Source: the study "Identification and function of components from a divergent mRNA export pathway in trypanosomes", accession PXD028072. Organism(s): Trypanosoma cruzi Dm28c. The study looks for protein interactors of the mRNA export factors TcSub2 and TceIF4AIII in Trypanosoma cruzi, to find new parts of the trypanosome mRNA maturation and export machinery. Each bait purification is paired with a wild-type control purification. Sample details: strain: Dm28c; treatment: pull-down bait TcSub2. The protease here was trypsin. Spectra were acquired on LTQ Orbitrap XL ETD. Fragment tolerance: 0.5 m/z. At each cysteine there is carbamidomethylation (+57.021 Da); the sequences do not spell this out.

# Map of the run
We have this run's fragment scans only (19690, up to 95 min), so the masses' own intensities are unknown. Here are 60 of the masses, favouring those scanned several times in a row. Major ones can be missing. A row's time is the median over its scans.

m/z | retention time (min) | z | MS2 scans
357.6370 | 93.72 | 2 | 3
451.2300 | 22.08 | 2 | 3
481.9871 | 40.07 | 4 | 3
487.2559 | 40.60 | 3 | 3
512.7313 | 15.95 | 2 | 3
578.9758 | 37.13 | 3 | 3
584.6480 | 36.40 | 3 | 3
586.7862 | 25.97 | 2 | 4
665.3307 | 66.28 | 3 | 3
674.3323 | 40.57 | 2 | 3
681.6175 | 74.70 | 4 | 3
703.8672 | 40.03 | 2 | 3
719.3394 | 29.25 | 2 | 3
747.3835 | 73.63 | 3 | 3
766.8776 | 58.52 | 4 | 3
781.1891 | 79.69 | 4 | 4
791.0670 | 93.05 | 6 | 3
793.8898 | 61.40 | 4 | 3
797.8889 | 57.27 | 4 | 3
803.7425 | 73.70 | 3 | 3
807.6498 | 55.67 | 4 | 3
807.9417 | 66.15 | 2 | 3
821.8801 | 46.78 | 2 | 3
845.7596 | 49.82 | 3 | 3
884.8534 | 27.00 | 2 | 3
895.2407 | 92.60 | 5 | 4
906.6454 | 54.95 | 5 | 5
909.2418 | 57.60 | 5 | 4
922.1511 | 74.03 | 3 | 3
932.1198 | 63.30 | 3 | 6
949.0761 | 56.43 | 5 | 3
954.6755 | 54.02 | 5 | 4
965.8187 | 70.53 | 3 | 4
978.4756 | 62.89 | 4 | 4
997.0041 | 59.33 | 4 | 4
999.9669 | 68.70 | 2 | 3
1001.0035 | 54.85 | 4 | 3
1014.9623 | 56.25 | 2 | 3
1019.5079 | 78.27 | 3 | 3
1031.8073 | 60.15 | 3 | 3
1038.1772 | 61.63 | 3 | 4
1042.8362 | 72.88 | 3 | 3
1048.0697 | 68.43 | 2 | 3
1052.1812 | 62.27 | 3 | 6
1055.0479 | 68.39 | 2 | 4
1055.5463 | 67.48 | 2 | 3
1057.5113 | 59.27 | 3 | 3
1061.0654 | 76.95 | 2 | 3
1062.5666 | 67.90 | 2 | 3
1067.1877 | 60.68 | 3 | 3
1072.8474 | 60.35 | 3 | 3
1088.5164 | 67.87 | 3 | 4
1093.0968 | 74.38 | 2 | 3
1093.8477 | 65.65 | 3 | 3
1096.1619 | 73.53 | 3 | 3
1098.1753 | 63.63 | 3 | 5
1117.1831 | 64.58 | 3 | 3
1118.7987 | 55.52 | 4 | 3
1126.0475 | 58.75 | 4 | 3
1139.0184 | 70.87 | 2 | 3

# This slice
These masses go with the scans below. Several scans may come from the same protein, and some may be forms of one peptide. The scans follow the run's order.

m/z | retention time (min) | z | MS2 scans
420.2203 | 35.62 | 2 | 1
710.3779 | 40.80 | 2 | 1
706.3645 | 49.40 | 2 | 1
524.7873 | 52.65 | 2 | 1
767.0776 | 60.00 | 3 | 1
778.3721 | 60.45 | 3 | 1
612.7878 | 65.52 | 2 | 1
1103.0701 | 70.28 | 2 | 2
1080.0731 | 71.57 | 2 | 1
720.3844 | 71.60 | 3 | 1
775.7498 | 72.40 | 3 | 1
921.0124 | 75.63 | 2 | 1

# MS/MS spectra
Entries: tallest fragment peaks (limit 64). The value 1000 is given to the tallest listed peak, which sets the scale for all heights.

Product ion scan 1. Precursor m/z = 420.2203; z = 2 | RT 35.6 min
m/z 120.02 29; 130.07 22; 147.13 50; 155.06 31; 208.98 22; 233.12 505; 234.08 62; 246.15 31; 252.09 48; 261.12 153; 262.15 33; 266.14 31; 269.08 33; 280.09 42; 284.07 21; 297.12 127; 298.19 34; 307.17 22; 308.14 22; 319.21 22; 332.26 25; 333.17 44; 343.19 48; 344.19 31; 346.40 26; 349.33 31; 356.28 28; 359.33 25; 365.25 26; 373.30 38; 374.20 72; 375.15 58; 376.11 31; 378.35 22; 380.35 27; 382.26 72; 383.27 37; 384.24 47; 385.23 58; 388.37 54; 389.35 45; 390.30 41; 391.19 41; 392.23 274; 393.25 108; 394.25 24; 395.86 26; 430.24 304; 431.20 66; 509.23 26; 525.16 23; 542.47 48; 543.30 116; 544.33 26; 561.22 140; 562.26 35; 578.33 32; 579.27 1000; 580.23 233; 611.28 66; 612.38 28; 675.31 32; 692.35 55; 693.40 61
Candidates, best first: no confident match

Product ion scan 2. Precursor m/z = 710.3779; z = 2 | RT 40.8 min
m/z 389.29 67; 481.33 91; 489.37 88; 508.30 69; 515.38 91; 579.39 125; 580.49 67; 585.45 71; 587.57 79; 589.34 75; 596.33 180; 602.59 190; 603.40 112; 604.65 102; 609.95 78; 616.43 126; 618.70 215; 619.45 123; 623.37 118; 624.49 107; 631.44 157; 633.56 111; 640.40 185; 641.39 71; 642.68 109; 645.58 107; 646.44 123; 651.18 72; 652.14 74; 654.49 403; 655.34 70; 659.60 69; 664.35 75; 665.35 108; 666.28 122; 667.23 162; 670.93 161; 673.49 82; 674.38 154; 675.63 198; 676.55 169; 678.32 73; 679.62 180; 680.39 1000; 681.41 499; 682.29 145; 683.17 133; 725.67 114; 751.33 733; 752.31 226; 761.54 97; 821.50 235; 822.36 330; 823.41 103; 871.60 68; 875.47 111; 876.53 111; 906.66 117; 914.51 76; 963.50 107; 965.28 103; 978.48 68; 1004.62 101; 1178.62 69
Candidates, best first: no confident match

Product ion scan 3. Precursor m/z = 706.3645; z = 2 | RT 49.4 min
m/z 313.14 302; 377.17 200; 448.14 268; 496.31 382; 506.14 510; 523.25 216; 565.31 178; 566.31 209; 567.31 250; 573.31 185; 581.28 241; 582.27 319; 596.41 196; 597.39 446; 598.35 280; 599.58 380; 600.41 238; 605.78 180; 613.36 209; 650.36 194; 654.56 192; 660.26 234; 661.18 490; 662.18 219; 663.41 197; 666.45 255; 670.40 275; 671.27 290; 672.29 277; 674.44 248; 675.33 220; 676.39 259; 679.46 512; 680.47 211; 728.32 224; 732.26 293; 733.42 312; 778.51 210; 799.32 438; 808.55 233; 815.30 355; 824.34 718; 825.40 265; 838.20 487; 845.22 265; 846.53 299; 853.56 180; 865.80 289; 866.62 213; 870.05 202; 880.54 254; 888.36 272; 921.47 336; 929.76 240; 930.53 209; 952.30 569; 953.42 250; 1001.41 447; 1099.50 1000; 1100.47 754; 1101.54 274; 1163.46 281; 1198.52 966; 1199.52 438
Candidates, best first:
  NVVFQNITGYEK (confidence 99%)
Annotation:
m/z 313.14 302 [b3]; 377.17 200 [n/a]; 448.14 268 [n/a]; 496.31 382 [y4]; 506.14 510 [n/a]; 523.25 216 [n/a]; 565.31 178 [n/a]; 566.31 209 [n/a]; 567.31 250 [n/a]; 573.31 185 [n/a]; 581.28 241 [n/a]; 582.27 319 [n/a]; 596.41 196 [n/a]; 597.39 446 [y5]; 598.35 280 [n/a]; 599.58 380 [n/a]; 600.41 238 [n/a]; 605.78 180 [n/a]; 613.36 209 [n/a]; 650.36 194 [n/a]; 654.56 192 [n/a]; 660.26 234 [n/a]; 661.18 490 [n/a]; 662.18 219 [n/a]; 663.41 197 [n/a]; 666.45 255 [n/a]; 670.40 275 [n/a]; 671.27 290 [n/a]; 672.29 277 [n/a]; 674.44 248 [n/a]; 675.33 220 [n/a]; 676.39 259 [n/a]; 679.46 512 [n/a]; 680.47 211 [n/a]; 728.32 224 [n/a]; 732.26 293 [n/a]; 733.42 312 [n/a]; 778.51 210 [n/a]; 799.32 438 [n/a]; 808.55 233 [n/a]; 815.30 355 [b7]; 824.34 718 [y7]; 825.40 265 [y7 isotope]; 838.20 487 [n/a]; 845.22 265 [n/a]; 846.53 299 [n/a]; 853.56 180 [n/a]; 865.80 289 [n/a]; 866.62 213 [n/a]; 870.05 202 [n/a]; 880.54 254 [n/a]; 888.36 272 [n/a]; 921.47 336 [n/a]; 929.76 240 [n/a]; 930.53 209 [n/a]; 952.30 569 [y8]; 953.42 250 [y8 isotope]; 1001.41 447 [n/a]; 1099.50 1000 [y9]; 1100.47 754 [y9 isotope]; 1101.54 274 [n/a]; 1163.46 281 [n/a]; 1198.52 966 [y10]; 1199.52 438 [y10 isotope]

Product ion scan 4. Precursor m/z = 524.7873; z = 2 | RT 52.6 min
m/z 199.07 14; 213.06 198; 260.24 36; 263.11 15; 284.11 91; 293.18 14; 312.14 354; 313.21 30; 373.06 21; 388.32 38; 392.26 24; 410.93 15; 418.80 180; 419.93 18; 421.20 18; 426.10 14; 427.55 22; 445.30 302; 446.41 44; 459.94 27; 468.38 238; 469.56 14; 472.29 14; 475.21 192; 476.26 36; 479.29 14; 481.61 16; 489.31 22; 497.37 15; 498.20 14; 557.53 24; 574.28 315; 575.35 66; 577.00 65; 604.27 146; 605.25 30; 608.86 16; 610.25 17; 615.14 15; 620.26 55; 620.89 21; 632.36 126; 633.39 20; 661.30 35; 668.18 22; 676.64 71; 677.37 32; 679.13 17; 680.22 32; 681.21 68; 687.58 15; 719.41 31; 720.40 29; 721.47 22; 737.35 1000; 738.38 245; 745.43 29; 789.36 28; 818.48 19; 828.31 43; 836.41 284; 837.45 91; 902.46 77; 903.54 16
Candidates, best first:
  [Acetyl]-AVVYEGQLK (confidence 99%)
Annotation:
m/z 199.07 14 [n/a]; 213.06 198 [b2]; 260.24 36 [y2]; 263.11 15 [n/a]; 284.11 91 [a3]; 293.18 14 [n/a]; 312.14 354 [b3]; 313.21 30 [n/a]; 373.06 21 [n/a]; 388.32 38 [y3]; 392.26 24 [n/a]; 410.93 15 [n/a]; 418.80 180 [y7++]; 419.93 18 [n/a]; 421.20 18 [n/a]; 426.10 14 [n/a]; 427.55 22 [n/a]; 445.30 302 [y4]; 446.41 44 [y4 isotope]; 459.94 27 [n/a]; 468.38 238 [y8++]; 469.56 14 [n/a]; 472.29 14 [n/a]; 475.21 192 [b4]; 476.26 36 [b4 isotope]; 479.29 14 [n/a]; 481.61 16 [n/a]; 489.31 22 [n/a]; 497.37 15 [n/a]; 498.20 14 [n/a]; 557.53 24 [n/a]; 574.28 315 [y5]; 575.35 66 [y5 isotope]; 577.00 65 [n/a]; 604.27 146 [b5]; 605.25 30 [b5 isotope]; 608.86 16 [n/a]; 610.25 17 [n/a]; 615.14 15 [n/a]; 620.26 55 [n/a]; 620.89 21 [n/a]; 632.36 126 [n/a]; 633.39 20 [n/a]; 661.30 35 [b6]; 668.18 22 [n/a]; 676.64 71 [n/a]; 677.37 32 [n/a]; 679.13 17 [n/a]; 680.22 32 [n/a]; 681.21 68 [n/a]; 687.58 15 [n/a]; 719.41 31 [y6-H2O]; 720.40 29 [n/a]; 721.47 22 [n/a]; 737.35 1000 [y6]; 738.38 245 [y6 isotope]; 745.43 29 [n/a]; 789.36 28 [b7]; 818.48 19 [n/a]; 828.31 43 [n/a]; 836.41 284 [y7]; 837.45 91 [y7 isotope]; 902.46 77 [b8]; 903.54 16 [b8 isotope]

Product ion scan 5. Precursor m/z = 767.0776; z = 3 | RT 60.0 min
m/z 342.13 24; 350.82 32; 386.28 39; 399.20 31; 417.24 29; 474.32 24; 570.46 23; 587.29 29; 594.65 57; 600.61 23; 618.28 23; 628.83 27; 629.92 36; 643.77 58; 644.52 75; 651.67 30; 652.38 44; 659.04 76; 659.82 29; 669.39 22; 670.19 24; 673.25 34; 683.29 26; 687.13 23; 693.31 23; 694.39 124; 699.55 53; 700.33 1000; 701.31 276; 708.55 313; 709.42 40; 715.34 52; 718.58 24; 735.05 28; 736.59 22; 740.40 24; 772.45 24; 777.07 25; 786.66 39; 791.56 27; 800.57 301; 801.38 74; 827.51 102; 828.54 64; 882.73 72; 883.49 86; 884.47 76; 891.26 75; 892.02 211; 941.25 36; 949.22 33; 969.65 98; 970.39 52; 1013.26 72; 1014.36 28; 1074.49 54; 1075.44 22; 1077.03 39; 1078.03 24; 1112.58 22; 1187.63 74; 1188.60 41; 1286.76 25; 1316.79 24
Candidates, best first:
  IFDLENKDVIVELAPEAQQK (confidence 99%)
Annotation:
m/z 342.13 24 [n/a]; 350.82 32 [n/a]; 386.28 39 [n/a]; 399.20 31 [n/a]; 417.24 29 [n/a]; 474.32 24 [y4]; 570.46 23 [n/a]; 587.29 29 [n/a]; 594.65 57 [n/a]; 600.61 23 [n/a]; 618.28 23 [b5]; 628.83 27 [n/a]; 629.92 36 [n/a]; 643.77 58 [n/a]; 644.52 75 [n/a]; 651.67 30 [n/a]; 652.38 44 [n/a]; 659.04 76 [n/a]; 659.82 29 [n/a]; 669.39 22 [n/a]; 670.19 24 [n/a]; 673.25 34 [n/a]; 683.29 26 [y6-NH3]; 687.13 23 [n/a]; 693.31 23 [n/a]; 694.39 124 [n/a]; 699.55 53 [n/a]; 700.33 1000 [y6]; 701.31 276 [y6 isotope]; 708.55 313 [b12++]; 709.42 40 [n/a]; 715.34 52 [b6-NH3]; 718.58 24 [n/a]; 735.05 28 [n/a]; 736.59 22 [n/a]; 740.40 24 [n/a]; 772.45 24 [n/a]; 777.07 25 [n/a]; 786.66 39 [n/a]; 791.56 27 [n/a]; 800.57 301 [b14++]; 801.38 74 [n/a]; 827.51 102 [n/a]; 828.54 64 [n/a]; 882.73 72 [n/a]; 883.49 86 [n/a]; 884.47 76 [n/a]; 891.26 75 [n/a]; 892.02 211 [n/a]; 941.25 36 [n/a]; 949.22 33 [n/a]; 969.65 98 [n/a]; 970.39 52 [n/a]; 1013.26 72 [n/a]; 1014.36 28 [n/a]; 1074.49 54 [b9]; 1075.44 22 [b9 isotope]; 1077.03 39 [b19++]; 1078.03 24 [n/a]; 1112.58 22 [y10]; 1187.63 74 [b10]; 1188.60 41 [b10 isotope]; 1286.76 25 [b11]; 1316.79 24 [n/a]

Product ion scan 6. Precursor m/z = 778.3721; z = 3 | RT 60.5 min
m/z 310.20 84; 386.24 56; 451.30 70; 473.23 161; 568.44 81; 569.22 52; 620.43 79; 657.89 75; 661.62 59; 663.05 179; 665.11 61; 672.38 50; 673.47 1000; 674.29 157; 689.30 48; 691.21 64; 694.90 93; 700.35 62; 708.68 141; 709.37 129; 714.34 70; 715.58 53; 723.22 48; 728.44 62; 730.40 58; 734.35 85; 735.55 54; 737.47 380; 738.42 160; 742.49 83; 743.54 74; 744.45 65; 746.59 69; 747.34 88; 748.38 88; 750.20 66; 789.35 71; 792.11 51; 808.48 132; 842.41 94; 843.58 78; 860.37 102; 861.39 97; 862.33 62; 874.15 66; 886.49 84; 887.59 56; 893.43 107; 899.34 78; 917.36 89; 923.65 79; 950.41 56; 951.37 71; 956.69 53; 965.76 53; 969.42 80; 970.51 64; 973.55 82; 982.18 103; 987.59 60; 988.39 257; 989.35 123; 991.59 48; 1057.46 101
Candidates, best first:
  GEALSEMAAGAPINQICFSPNR (confidence 99%)
Annotation:
m/z 310.20 84 [n/a]; 386.24 56 [y3]; 451.30 70 [n/a]; 473.23 161 [y4]; 568.44 81 [y9++]; 569.22 52 [n/a]; 620.43 79 [y5]; 657.89 75 [n/a]; 661.62 59 [n/a]; 663.05 179 [n/a]; 665.11 61 [n/a]; 672.38 50 [n/a]; 673.47 1000 [y11++]; 674.29 157 [n/a]; 689.30 48 [n/a]; 691.21 64 [n/a]; 694.90 93 [n/a]; 700.35 62 [n/a]; 708.68 141 [y12++]; 709.37 129 [n/a]; 714.34 70 [n/a]; 715.58 53 [n/a]; 723.22 48 [n/a]; 728.44 62 [n/a]; 730.40 58 [n/a]; 734.35 85 [n/a]; 735.55 54 [n/a]; 737.47 380 [y13++]; 738.42 160 [n/a]; 742.49 83 [n/a]; 743.54 74 [n/a]; 744.45 65 [n/a]; 746.59 69 [n/a]; 747.34 88 [n/a]; 748.38 88 [n/a]; 750.20 66 [n/a]; 789.35 71 [b8]; 792.11 51 [n/a]; 808.48 132 [y15++]; 842.41 94 [b9-H2O]; 843.58 78 [n/a]; 860.37 102 [b9]; 861.39 97 [n/a]; 862.33 62 [n/a]; 874.15 66 [y16++]; 886.49 84 [n/a]; 887.59 56 [n/a]; 893.43 107 [y7]; 899.34 78 [b10-H2O]; 917.36 89 [b10]; 923.65 79 [n/a]; 950.41 56 [n/a]; 951.37 71 [n/a]; 956.69 53 [n/a]; 965.76 53 [n/a]; 969.42 80 [n/a]; 970.51 64 [n/a]; 973.55 82 [n/a]; 982.18 103 [y18++]; 987.59 60 [n/a]; 988.39 257 [b11]; 989.35 123 [b11 isotope]; 991.59 48 [n/a]; 1057.46 101 [n/a]

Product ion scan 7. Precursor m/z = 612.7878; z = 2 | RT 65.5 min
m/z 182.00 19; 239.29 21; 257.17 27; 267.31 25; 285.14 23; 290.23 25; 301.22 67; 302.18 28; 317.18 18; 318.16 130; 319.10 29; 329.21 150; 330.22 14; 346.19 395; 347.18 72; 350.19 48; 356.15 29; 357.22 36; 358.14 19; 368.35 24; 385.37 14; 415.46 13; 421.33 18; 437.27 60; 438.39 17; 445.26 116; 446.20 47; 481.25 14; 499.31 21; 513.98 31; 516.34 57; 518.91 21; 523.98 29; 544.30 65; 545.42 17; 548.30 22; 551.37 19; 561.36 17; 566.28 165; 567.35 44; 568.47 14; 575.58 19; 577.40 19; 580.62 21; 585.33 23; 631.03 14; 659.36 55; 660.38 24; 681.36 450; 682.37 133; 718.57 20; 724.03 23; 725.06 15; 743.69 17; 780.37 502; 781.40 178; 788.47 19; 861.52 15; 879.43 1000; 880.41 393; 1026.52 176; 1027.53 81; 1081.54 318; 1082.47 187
Candidates, best first: unidentified

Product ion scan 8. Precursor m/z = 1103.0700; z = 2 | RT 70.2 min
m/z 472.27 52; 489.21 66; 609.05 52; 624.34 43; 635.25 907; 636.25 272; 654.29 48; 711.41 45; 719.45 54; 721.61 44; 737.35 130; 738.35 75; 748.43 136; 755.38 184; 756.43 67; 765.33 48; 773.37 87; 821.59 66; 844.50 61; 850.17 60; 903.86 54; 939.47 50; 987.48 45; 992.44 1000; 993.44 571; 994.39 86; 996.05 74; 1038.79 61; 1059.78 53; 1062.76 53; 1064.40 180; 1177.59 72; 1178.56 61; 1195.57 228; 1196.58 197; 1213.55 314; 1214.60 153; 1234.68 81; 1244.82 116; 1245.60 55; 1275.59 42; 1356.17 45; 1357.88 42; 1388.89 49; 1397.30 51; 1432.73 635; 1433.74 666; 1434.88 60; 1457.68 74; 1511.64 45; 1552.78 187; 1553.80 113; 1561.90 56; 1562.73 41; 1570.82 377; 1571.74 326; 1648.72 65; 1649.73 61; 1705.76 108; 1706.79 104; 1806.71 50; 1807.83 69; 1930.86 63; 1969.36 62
Candidates, best first:
  TIIATGSEPTELPFLPFDEK (confidence 99%)
Annotation:
m/z 472.27 52 [a5]; 489.21 66 [n/a]; 609.05 52 [n/a]; 624.34 43 [n/a]; 635.25 907 [y5]; 636.25 272 [y5 isotope]; 654.29 48 [n/a]; 711.41 45 [n/a]; 719.45 54 [n/a]; 721.61 44 [n/a]; 737.35 130 [n/a]; 738.35 75 [n/a]; 748.43 136 [y6]; 755.38 184 [b8-H2O]; 756.43 67 [b8-H2O isotope]; 765.33 48 [n/a]; 773.37 87 [b8]; 821.59 66 [n/a]; 844.50 61 [y15-H2O++]; 850.17 60 [n/a]; 903.86 54 [y16++]; 939.47 50 [y17++]; 987.48 45 [n/a]; 992.44 1000 [y8]; 993.44 571 [y8 isotope]; 994.39 86 [n/a]; 996.05 74 [y18++]; 1038.79 61 [n/a]; 1059.78 53 [n/a]; 1062.76 53 [n/a]; 1064.40 180 [n/a]; 1177.59 72 [n/a]; 1178.56 61 [n/a]; 1195.57 228 [b12-H2O]; 1196.58 197 [b12-H2O isotope]; 1213.55 314 [b12]; 1214.60 153 [b12 isotope]; 1234.68 81 [y10]; 1244.82 116 [n/a]; 1245.60 55 [n/a]; 1275.59 42 [n/a]; 1356.17 45 [n/a]; 1357.88 42 [n/a]; 1388.89 49 [n/a]; 1397.30 51 [n/a]; 1432.73 635 [y12]; 1433.74 666 [y12 isotope]; 1434.88 60 [n/a]; 1457.68 74 [b14]; 1511.64 45 [n/a]; 1552.78 187 [b15-H2O]; 1553.80 113 [b15-H2O isotope]; 1561.90 56 [n/a]; 1562.73 41 [n/a]; 1570.82 377 [b15]; 1571.74 326 [b15 isotope]; 1648.72 65 [y14]; 1649.73 61 [y14 isotope]; 1705.76 108 [y15]; 1706.79 104 [y15 isotope]; 1806.71 50 [y16]; 1807.83 69 [y16 isotope]; 1930.86 63 [n/a]; 1969.36 62 [n/a]

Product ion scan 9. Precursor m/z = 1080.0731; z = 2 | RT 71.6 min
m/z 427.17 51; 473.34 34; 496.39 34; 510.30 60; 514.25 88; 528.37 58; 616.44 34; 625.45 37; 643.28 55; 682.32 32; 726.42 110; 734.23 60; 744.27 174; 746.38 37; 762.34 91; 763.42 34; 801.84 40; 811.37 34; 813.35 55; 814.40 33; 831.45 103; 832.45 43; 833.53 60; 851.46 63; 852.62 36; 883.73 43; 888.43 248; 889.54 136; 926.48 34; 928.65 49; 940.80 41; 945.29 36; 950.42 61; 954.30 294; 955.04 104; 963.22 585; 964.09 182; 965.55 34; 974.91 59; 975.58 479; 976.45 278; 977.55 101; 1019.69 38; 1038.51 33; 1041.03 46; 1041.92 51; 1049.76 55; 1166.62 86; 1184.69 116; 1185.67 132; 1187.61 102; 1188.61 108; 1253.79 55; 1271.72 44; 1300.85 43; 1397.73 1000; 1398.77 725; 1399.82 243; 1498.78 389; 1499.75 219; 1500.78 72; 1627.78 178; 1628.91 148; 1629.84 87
Candidates, best first:
  FSPSLETPLIVSGGWDNLVK (confidence 99%)
Annotation:
m/z 427.17 51 [n/a]; 473.34 34 [y4]; 496.39 34 [n/a]; 510.30 60 [n/a]; 514.25 88 [b5-H2O]; 528.37 58 [n/a]; 616.44 34 [n/a]; 625.45 37 [n/a]; 643.28 55 [b6-H2O]; 682.32 32 [n/a]; 726.42 110 [n/a]; 734.23 60 [n/a]; 744.27 174 [b7-H2O]; 746.38 37 [n/a]; 762.34 91 [b7]; 763.42 34 [b7 isotope]; 801.84 40 [n/a]; 811.37 34 [n/a]; 813.35 55 [y7-H2O]; 814.40 33 [n/a]; 831.45 103 [y7]; 832.45 43 [y7 isotope]; 833.53 60 [n/a]; 851.46 63 [n/a]; 852.62 36 [n/a]; 883.73 43 [n/a]; 888.43 248 [y8]; 889.54 136 [y8 isotope]; 926.48 34 [n/a]; 928.65 49 [n/a]; 940.80 41 [n/a]; 945.29 36 [n/a]; 950.42 61 [n/a]; 954.30 294 [n/a]; 955.04 104 [n/a]; 963.22 585 [y18++]; 964.09 182 [n/a]; 965.55 34 [n/a]; 974.91 59 [n/a]; 975.58 479 [y9]; 976.45 278 [y9 isotope]; 977.55 101 [n/a]; 1019.69 38 [n/a]; 1038.51 33 [n/a]; 1041.03 46 [n/a]; 1041.92 51 [n/a]; 1049.76 55 [n/a]; 1166.62 86 [b11-H2O]; 1184.69 116 [b11]; 1185.67 132 [n/a]; 1187.61 102 [y11]; 1188.61 108 [n/a]; 1253.79 55 [b12-H2O]; 1271.72 44 [b12]; 1300.85 43 [y12]; 1397.73 1000 [y13]; 1398.77 725 [y13 isotope]; 1399.82 243 [n/a]; 1498.78 389 [y14]; 1499.75 219 [y14 isotope]; 1500.78 72 [n/a]; 1627.78 178 [y15]; 1628.91 148 [y15 isotope]; 1629.84 87 [n/a]

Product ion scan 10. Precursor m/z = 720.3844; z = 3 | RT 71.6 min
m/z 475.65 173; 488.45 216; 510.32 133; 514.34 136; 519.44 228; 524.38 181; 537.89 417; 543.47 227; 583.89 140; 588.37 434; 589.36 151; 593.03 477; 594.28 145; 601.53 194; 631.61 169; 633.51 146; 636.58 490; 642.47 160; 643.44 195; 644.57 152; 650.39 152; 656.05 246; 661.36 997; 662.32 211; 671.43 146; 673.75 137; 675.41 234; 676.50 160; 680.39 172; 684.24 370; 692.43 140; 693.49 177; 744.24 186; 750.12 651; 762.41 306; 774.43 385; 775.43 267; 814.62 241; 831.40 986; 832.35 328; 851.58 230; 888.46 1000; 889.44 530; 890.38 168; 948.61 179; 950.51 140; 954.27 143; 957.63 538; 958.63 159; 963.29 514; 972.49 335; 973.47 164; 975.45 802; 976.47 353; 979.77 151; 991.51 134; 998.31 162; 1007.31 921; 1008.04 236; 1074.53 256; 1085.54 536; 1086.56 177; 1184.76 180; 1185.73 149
The same neutral mass as scan 9, in a different charge state and at about the same time. The peaks in common include scan 9's b7, y7, y8, y9 and y18++.
Candidates, best first:
  FSPSLETPLIVSGGWDNLVK (confidence 99%)
Annotation:
m/z 475.65 173 [n/a]; 488.45 216 [y9++]; 510.32 133 [n/a]; 514.34 136 [n/a]; 519.44 228 [n/a]; 524.38 181 [n/a]; 537.89 417 [y10++]; 543.47 227 [b10++]; 583.89 140 [n/a]; 588.37 434 [y5]; 589.36 151 [y5 isotope]; 593.03 477 [b11++]; 594.28 145 [y11++]; 601.53 194 [n/a]; 631.61 169 [n/a]; 633.51 146 [n/a]; 636.58 490 [b12++]; 642.47 160 [n/a]; 643.44 195 [n/a]; 644.57 152 [n/a]; 650.39 152 [n/a]; 656.05 246 [n/a]; 661.36 997 [b6]; 662.32 211 [b6 isotope]; 671.43 146 [n/a]; 673.75 137 [n/a]; 675.41 234 [n/a]; 676.50 160 [n/a]; 680.39 172 [n/a]; 684.24 370 [n/a]; 692.43 140 [n/a]; 693.49 177 [b14++]; 744.24 186 [n/a]; 750.12 651 [y14++]; 762.41 306 [b7]; 774.43 385 [y6]; 775.43 267 [n/a]; 814.62 241 [y15++]; 831.40 986 [y7]; 832.35 328 [y7 isotope]; 851.58 230 [n/a]; 888.46 1000 [y8]; 889.44 530 [y8 isotope]; 890.38 168 [n/a]; 948.61 179 [b18-H2O++]; 950.51 140 [n/a]; 954.27 143 [n/a]; 957.63 538 [b18++]; 958.63 159 [n/a]; 963.29 514 [y18++]; 972.49 335 [b9]; 973.47 164 [b9 isotope]; 975.45 802 [y9]; 976.47 353 [y9 isotope]; 979.77 151 [n/a]; 991.51 134 [n/a]; 998.31 162 [n/a]; 1007.31 921 [b19++]; 1008.04 236 [n/a]; 1074.53 256 [y10]; 1085.54 536 [b10]; 1086.56 177 [b10 isotope]; 1184.76 180 [n/a]; 1185.73 149 [n/a]

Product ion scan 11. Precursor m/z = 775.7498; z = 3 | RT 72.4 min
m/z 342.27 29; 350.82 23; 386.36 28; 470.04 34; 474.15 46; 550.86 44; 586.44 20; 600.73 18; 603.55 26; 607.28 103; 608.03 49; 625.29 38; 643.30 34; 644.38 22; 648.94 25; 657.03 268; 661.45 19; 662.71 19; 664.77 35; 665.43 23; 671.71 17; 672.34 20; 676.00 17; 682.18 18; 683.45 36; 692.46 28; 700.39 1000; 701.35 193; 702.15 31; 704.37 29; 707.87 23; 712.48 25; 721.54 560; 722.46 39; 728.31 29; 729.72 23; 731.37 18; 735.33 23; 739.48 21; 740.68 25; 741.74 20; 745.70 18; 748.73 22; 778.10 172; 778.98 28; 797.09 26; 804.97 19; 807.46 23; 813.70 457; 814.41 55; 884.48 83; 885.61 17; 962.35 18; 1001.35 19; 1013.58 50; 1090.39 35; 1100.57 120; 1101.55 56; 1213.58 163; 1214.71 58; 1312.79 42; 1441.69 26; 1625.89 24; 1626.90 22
Relative to scan 5, this peptide measures about 26.02 Da heavier. The peaks in common include scan 5's y4 and y6. Moved by the same mass, divided by the ion's charge: that scan's b5 to 644.38, b9 to 1100.57, b10 to 1213.58, b11 to 1312.79, b12++ to 721.54.
Candidates, best first:
  [Delta:H(2)C(2)]-IFDLENKDVIVELAPEAQQK (confidence 80%)
Annotation:
m/z 342.27 29 [n/a]; 350.82 23 [y6++]; 386.36 28 [n/a]; 470.04 34 [n/a]; 474.15 46 [y4]; 550.86 44 [b9++]; 586.44 20 [n/a]; 600.73 18 [n/a]; 603.55 26 [n/a]; 607.28 103 [b10++]; 608.03 49 [n/a]; 625.29 38 [n/a]; 643.30 34 [n/a]; 644.38 22 [b5]; 648.94 25 [n/a]; 657.03 268 [b11++]; 661.45 19 [n/a]; 662.71 19 [n/a]; 664.77 35 [n/a]; 665.43 23 [n/a]; 671.71 17 [n/a]; 672.34 20 [n/a]; 676.00 17 [n/a]; 682.18 18 [n/a]; 683.45 36 [n/a]; 692.46 28 [n/a]; 700.39 1000 [y6]; 701.35 193 [y6 isotope]; 702.15 31 [n/a]; 704.37 29 [n/a]; 707.87 23 [n/a]; 712.48 25 [n/a]; 721.54 560 [b12++]; 722.46 39 [n/a]; 728.31 29 [n/a]; 729.72 23 [n/a]; 731.37 18 [n/a]; 735.33 23 [n/a]; 739.48 21 [n/a]; 740.68 25 [n/a]; 741.74 20 [n/a]; 745.70 18 [n/a]; 748.73 22 [n/a]; 778.10 172 [b13++]; 778.98 28 [n/a]; 797.09 26 [n/a]; 804.97 19 [n/a]; 807.46 23 [n/a]; 813.70 457 [b14++]; 814.41 55 [n/a]; 884.48 83 [y8]; 885.61 17 [y8 isotope]; 962.35 18 [n/a]; 1001.35 19 [n/a]; 1013.58 50 [y9]; 1090.39 35 [n/a]; 1100.57 120 [b9]; 1101.55 56 [b9 isotope]; 1213.58 163 [b10]; 1214.71 58 [b10 isotope]; 1312.79 42 [b11]; 1441.69 26 [b12]; 1625.89 24 [b14]; 1626.90 22 [b14 isotope]

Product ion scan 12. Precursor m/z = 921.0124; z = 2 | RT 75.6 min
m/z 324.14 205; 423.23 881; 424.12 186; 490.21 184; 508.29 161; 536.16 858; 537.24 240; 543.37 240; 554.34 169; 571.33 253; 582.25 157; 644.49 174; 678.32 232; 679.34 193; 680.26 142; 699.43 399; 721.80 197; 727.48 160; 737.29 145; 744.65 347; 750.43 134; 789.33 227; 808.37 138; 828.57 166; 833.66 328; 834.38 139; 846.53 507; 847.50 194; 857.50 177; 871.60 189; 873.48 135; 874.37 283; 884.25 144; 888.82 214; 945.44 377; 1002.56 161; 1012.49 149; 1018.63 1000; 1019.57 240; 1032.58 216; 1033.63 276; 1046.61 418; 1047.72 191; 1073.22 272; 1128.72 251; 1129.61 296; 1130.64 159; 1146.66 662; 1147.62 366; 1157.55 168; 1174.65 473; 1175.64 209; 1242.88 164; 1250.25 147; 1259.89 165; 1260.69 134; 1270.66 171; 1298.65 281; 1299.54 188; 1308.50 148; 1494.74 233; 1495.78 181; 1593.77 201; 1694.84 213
Candidates, best first: unassigned

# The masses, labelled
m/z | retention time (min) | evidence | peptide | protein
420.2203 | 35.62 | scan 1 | unknown | -
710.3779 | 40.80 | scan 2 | unknown | -
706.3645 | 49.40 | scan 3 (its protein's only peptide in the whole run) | NVVFQNITGYEK | Ribonuclease (V5BQJ3) (rests on one peptide)
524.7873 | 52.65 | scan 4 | [Acetyl]-AVVYEGQLK | Activated protein kinase C receptor homolog (V5BDQ2)
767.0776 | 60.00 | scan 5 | IFDLENKDVIVELAPEAQQK | Activated protein kinase C receptor homolog (V5BDQ2)
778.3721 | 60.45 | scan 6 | GEALSEMAAGAPINQICFSPNR | Activated protein kinase C receptor homolog (V5BDQ2)
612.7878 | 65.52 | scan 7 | unknown | -
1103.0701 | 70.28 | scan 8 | TIIATGSEPTELPFLPFDEK | LPD
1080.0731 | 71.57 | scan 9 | FSPSLETPLIVSGGWDNLVK | Activated protein kinase C receptor homolog (V5BDQ2)
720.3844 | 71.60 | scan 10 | FSPSLETPLIVSGGWDNLVK | Activated protein kinase C receptor homolog (V5BDQ2)
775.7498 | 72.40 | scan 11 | [Delta:H(2)C(2)]-IFDLENKDVIVELAPEAQQK (uncertain) | Activated protein kinase C receptor homolog (V5BDQ2), if the peptide is right
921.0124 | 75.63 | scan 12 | unknown | -

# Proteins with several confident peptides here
- Scans 4, 5, 6, 9 and 10: 4 peptides of Activated protein kinase C receptor homolog (TCDM_07871, V5BDQ2). These scans cover residues 2-10, 160-179, 228-249 and 262-281 of its 318 residues. Scan 11 may belong here too.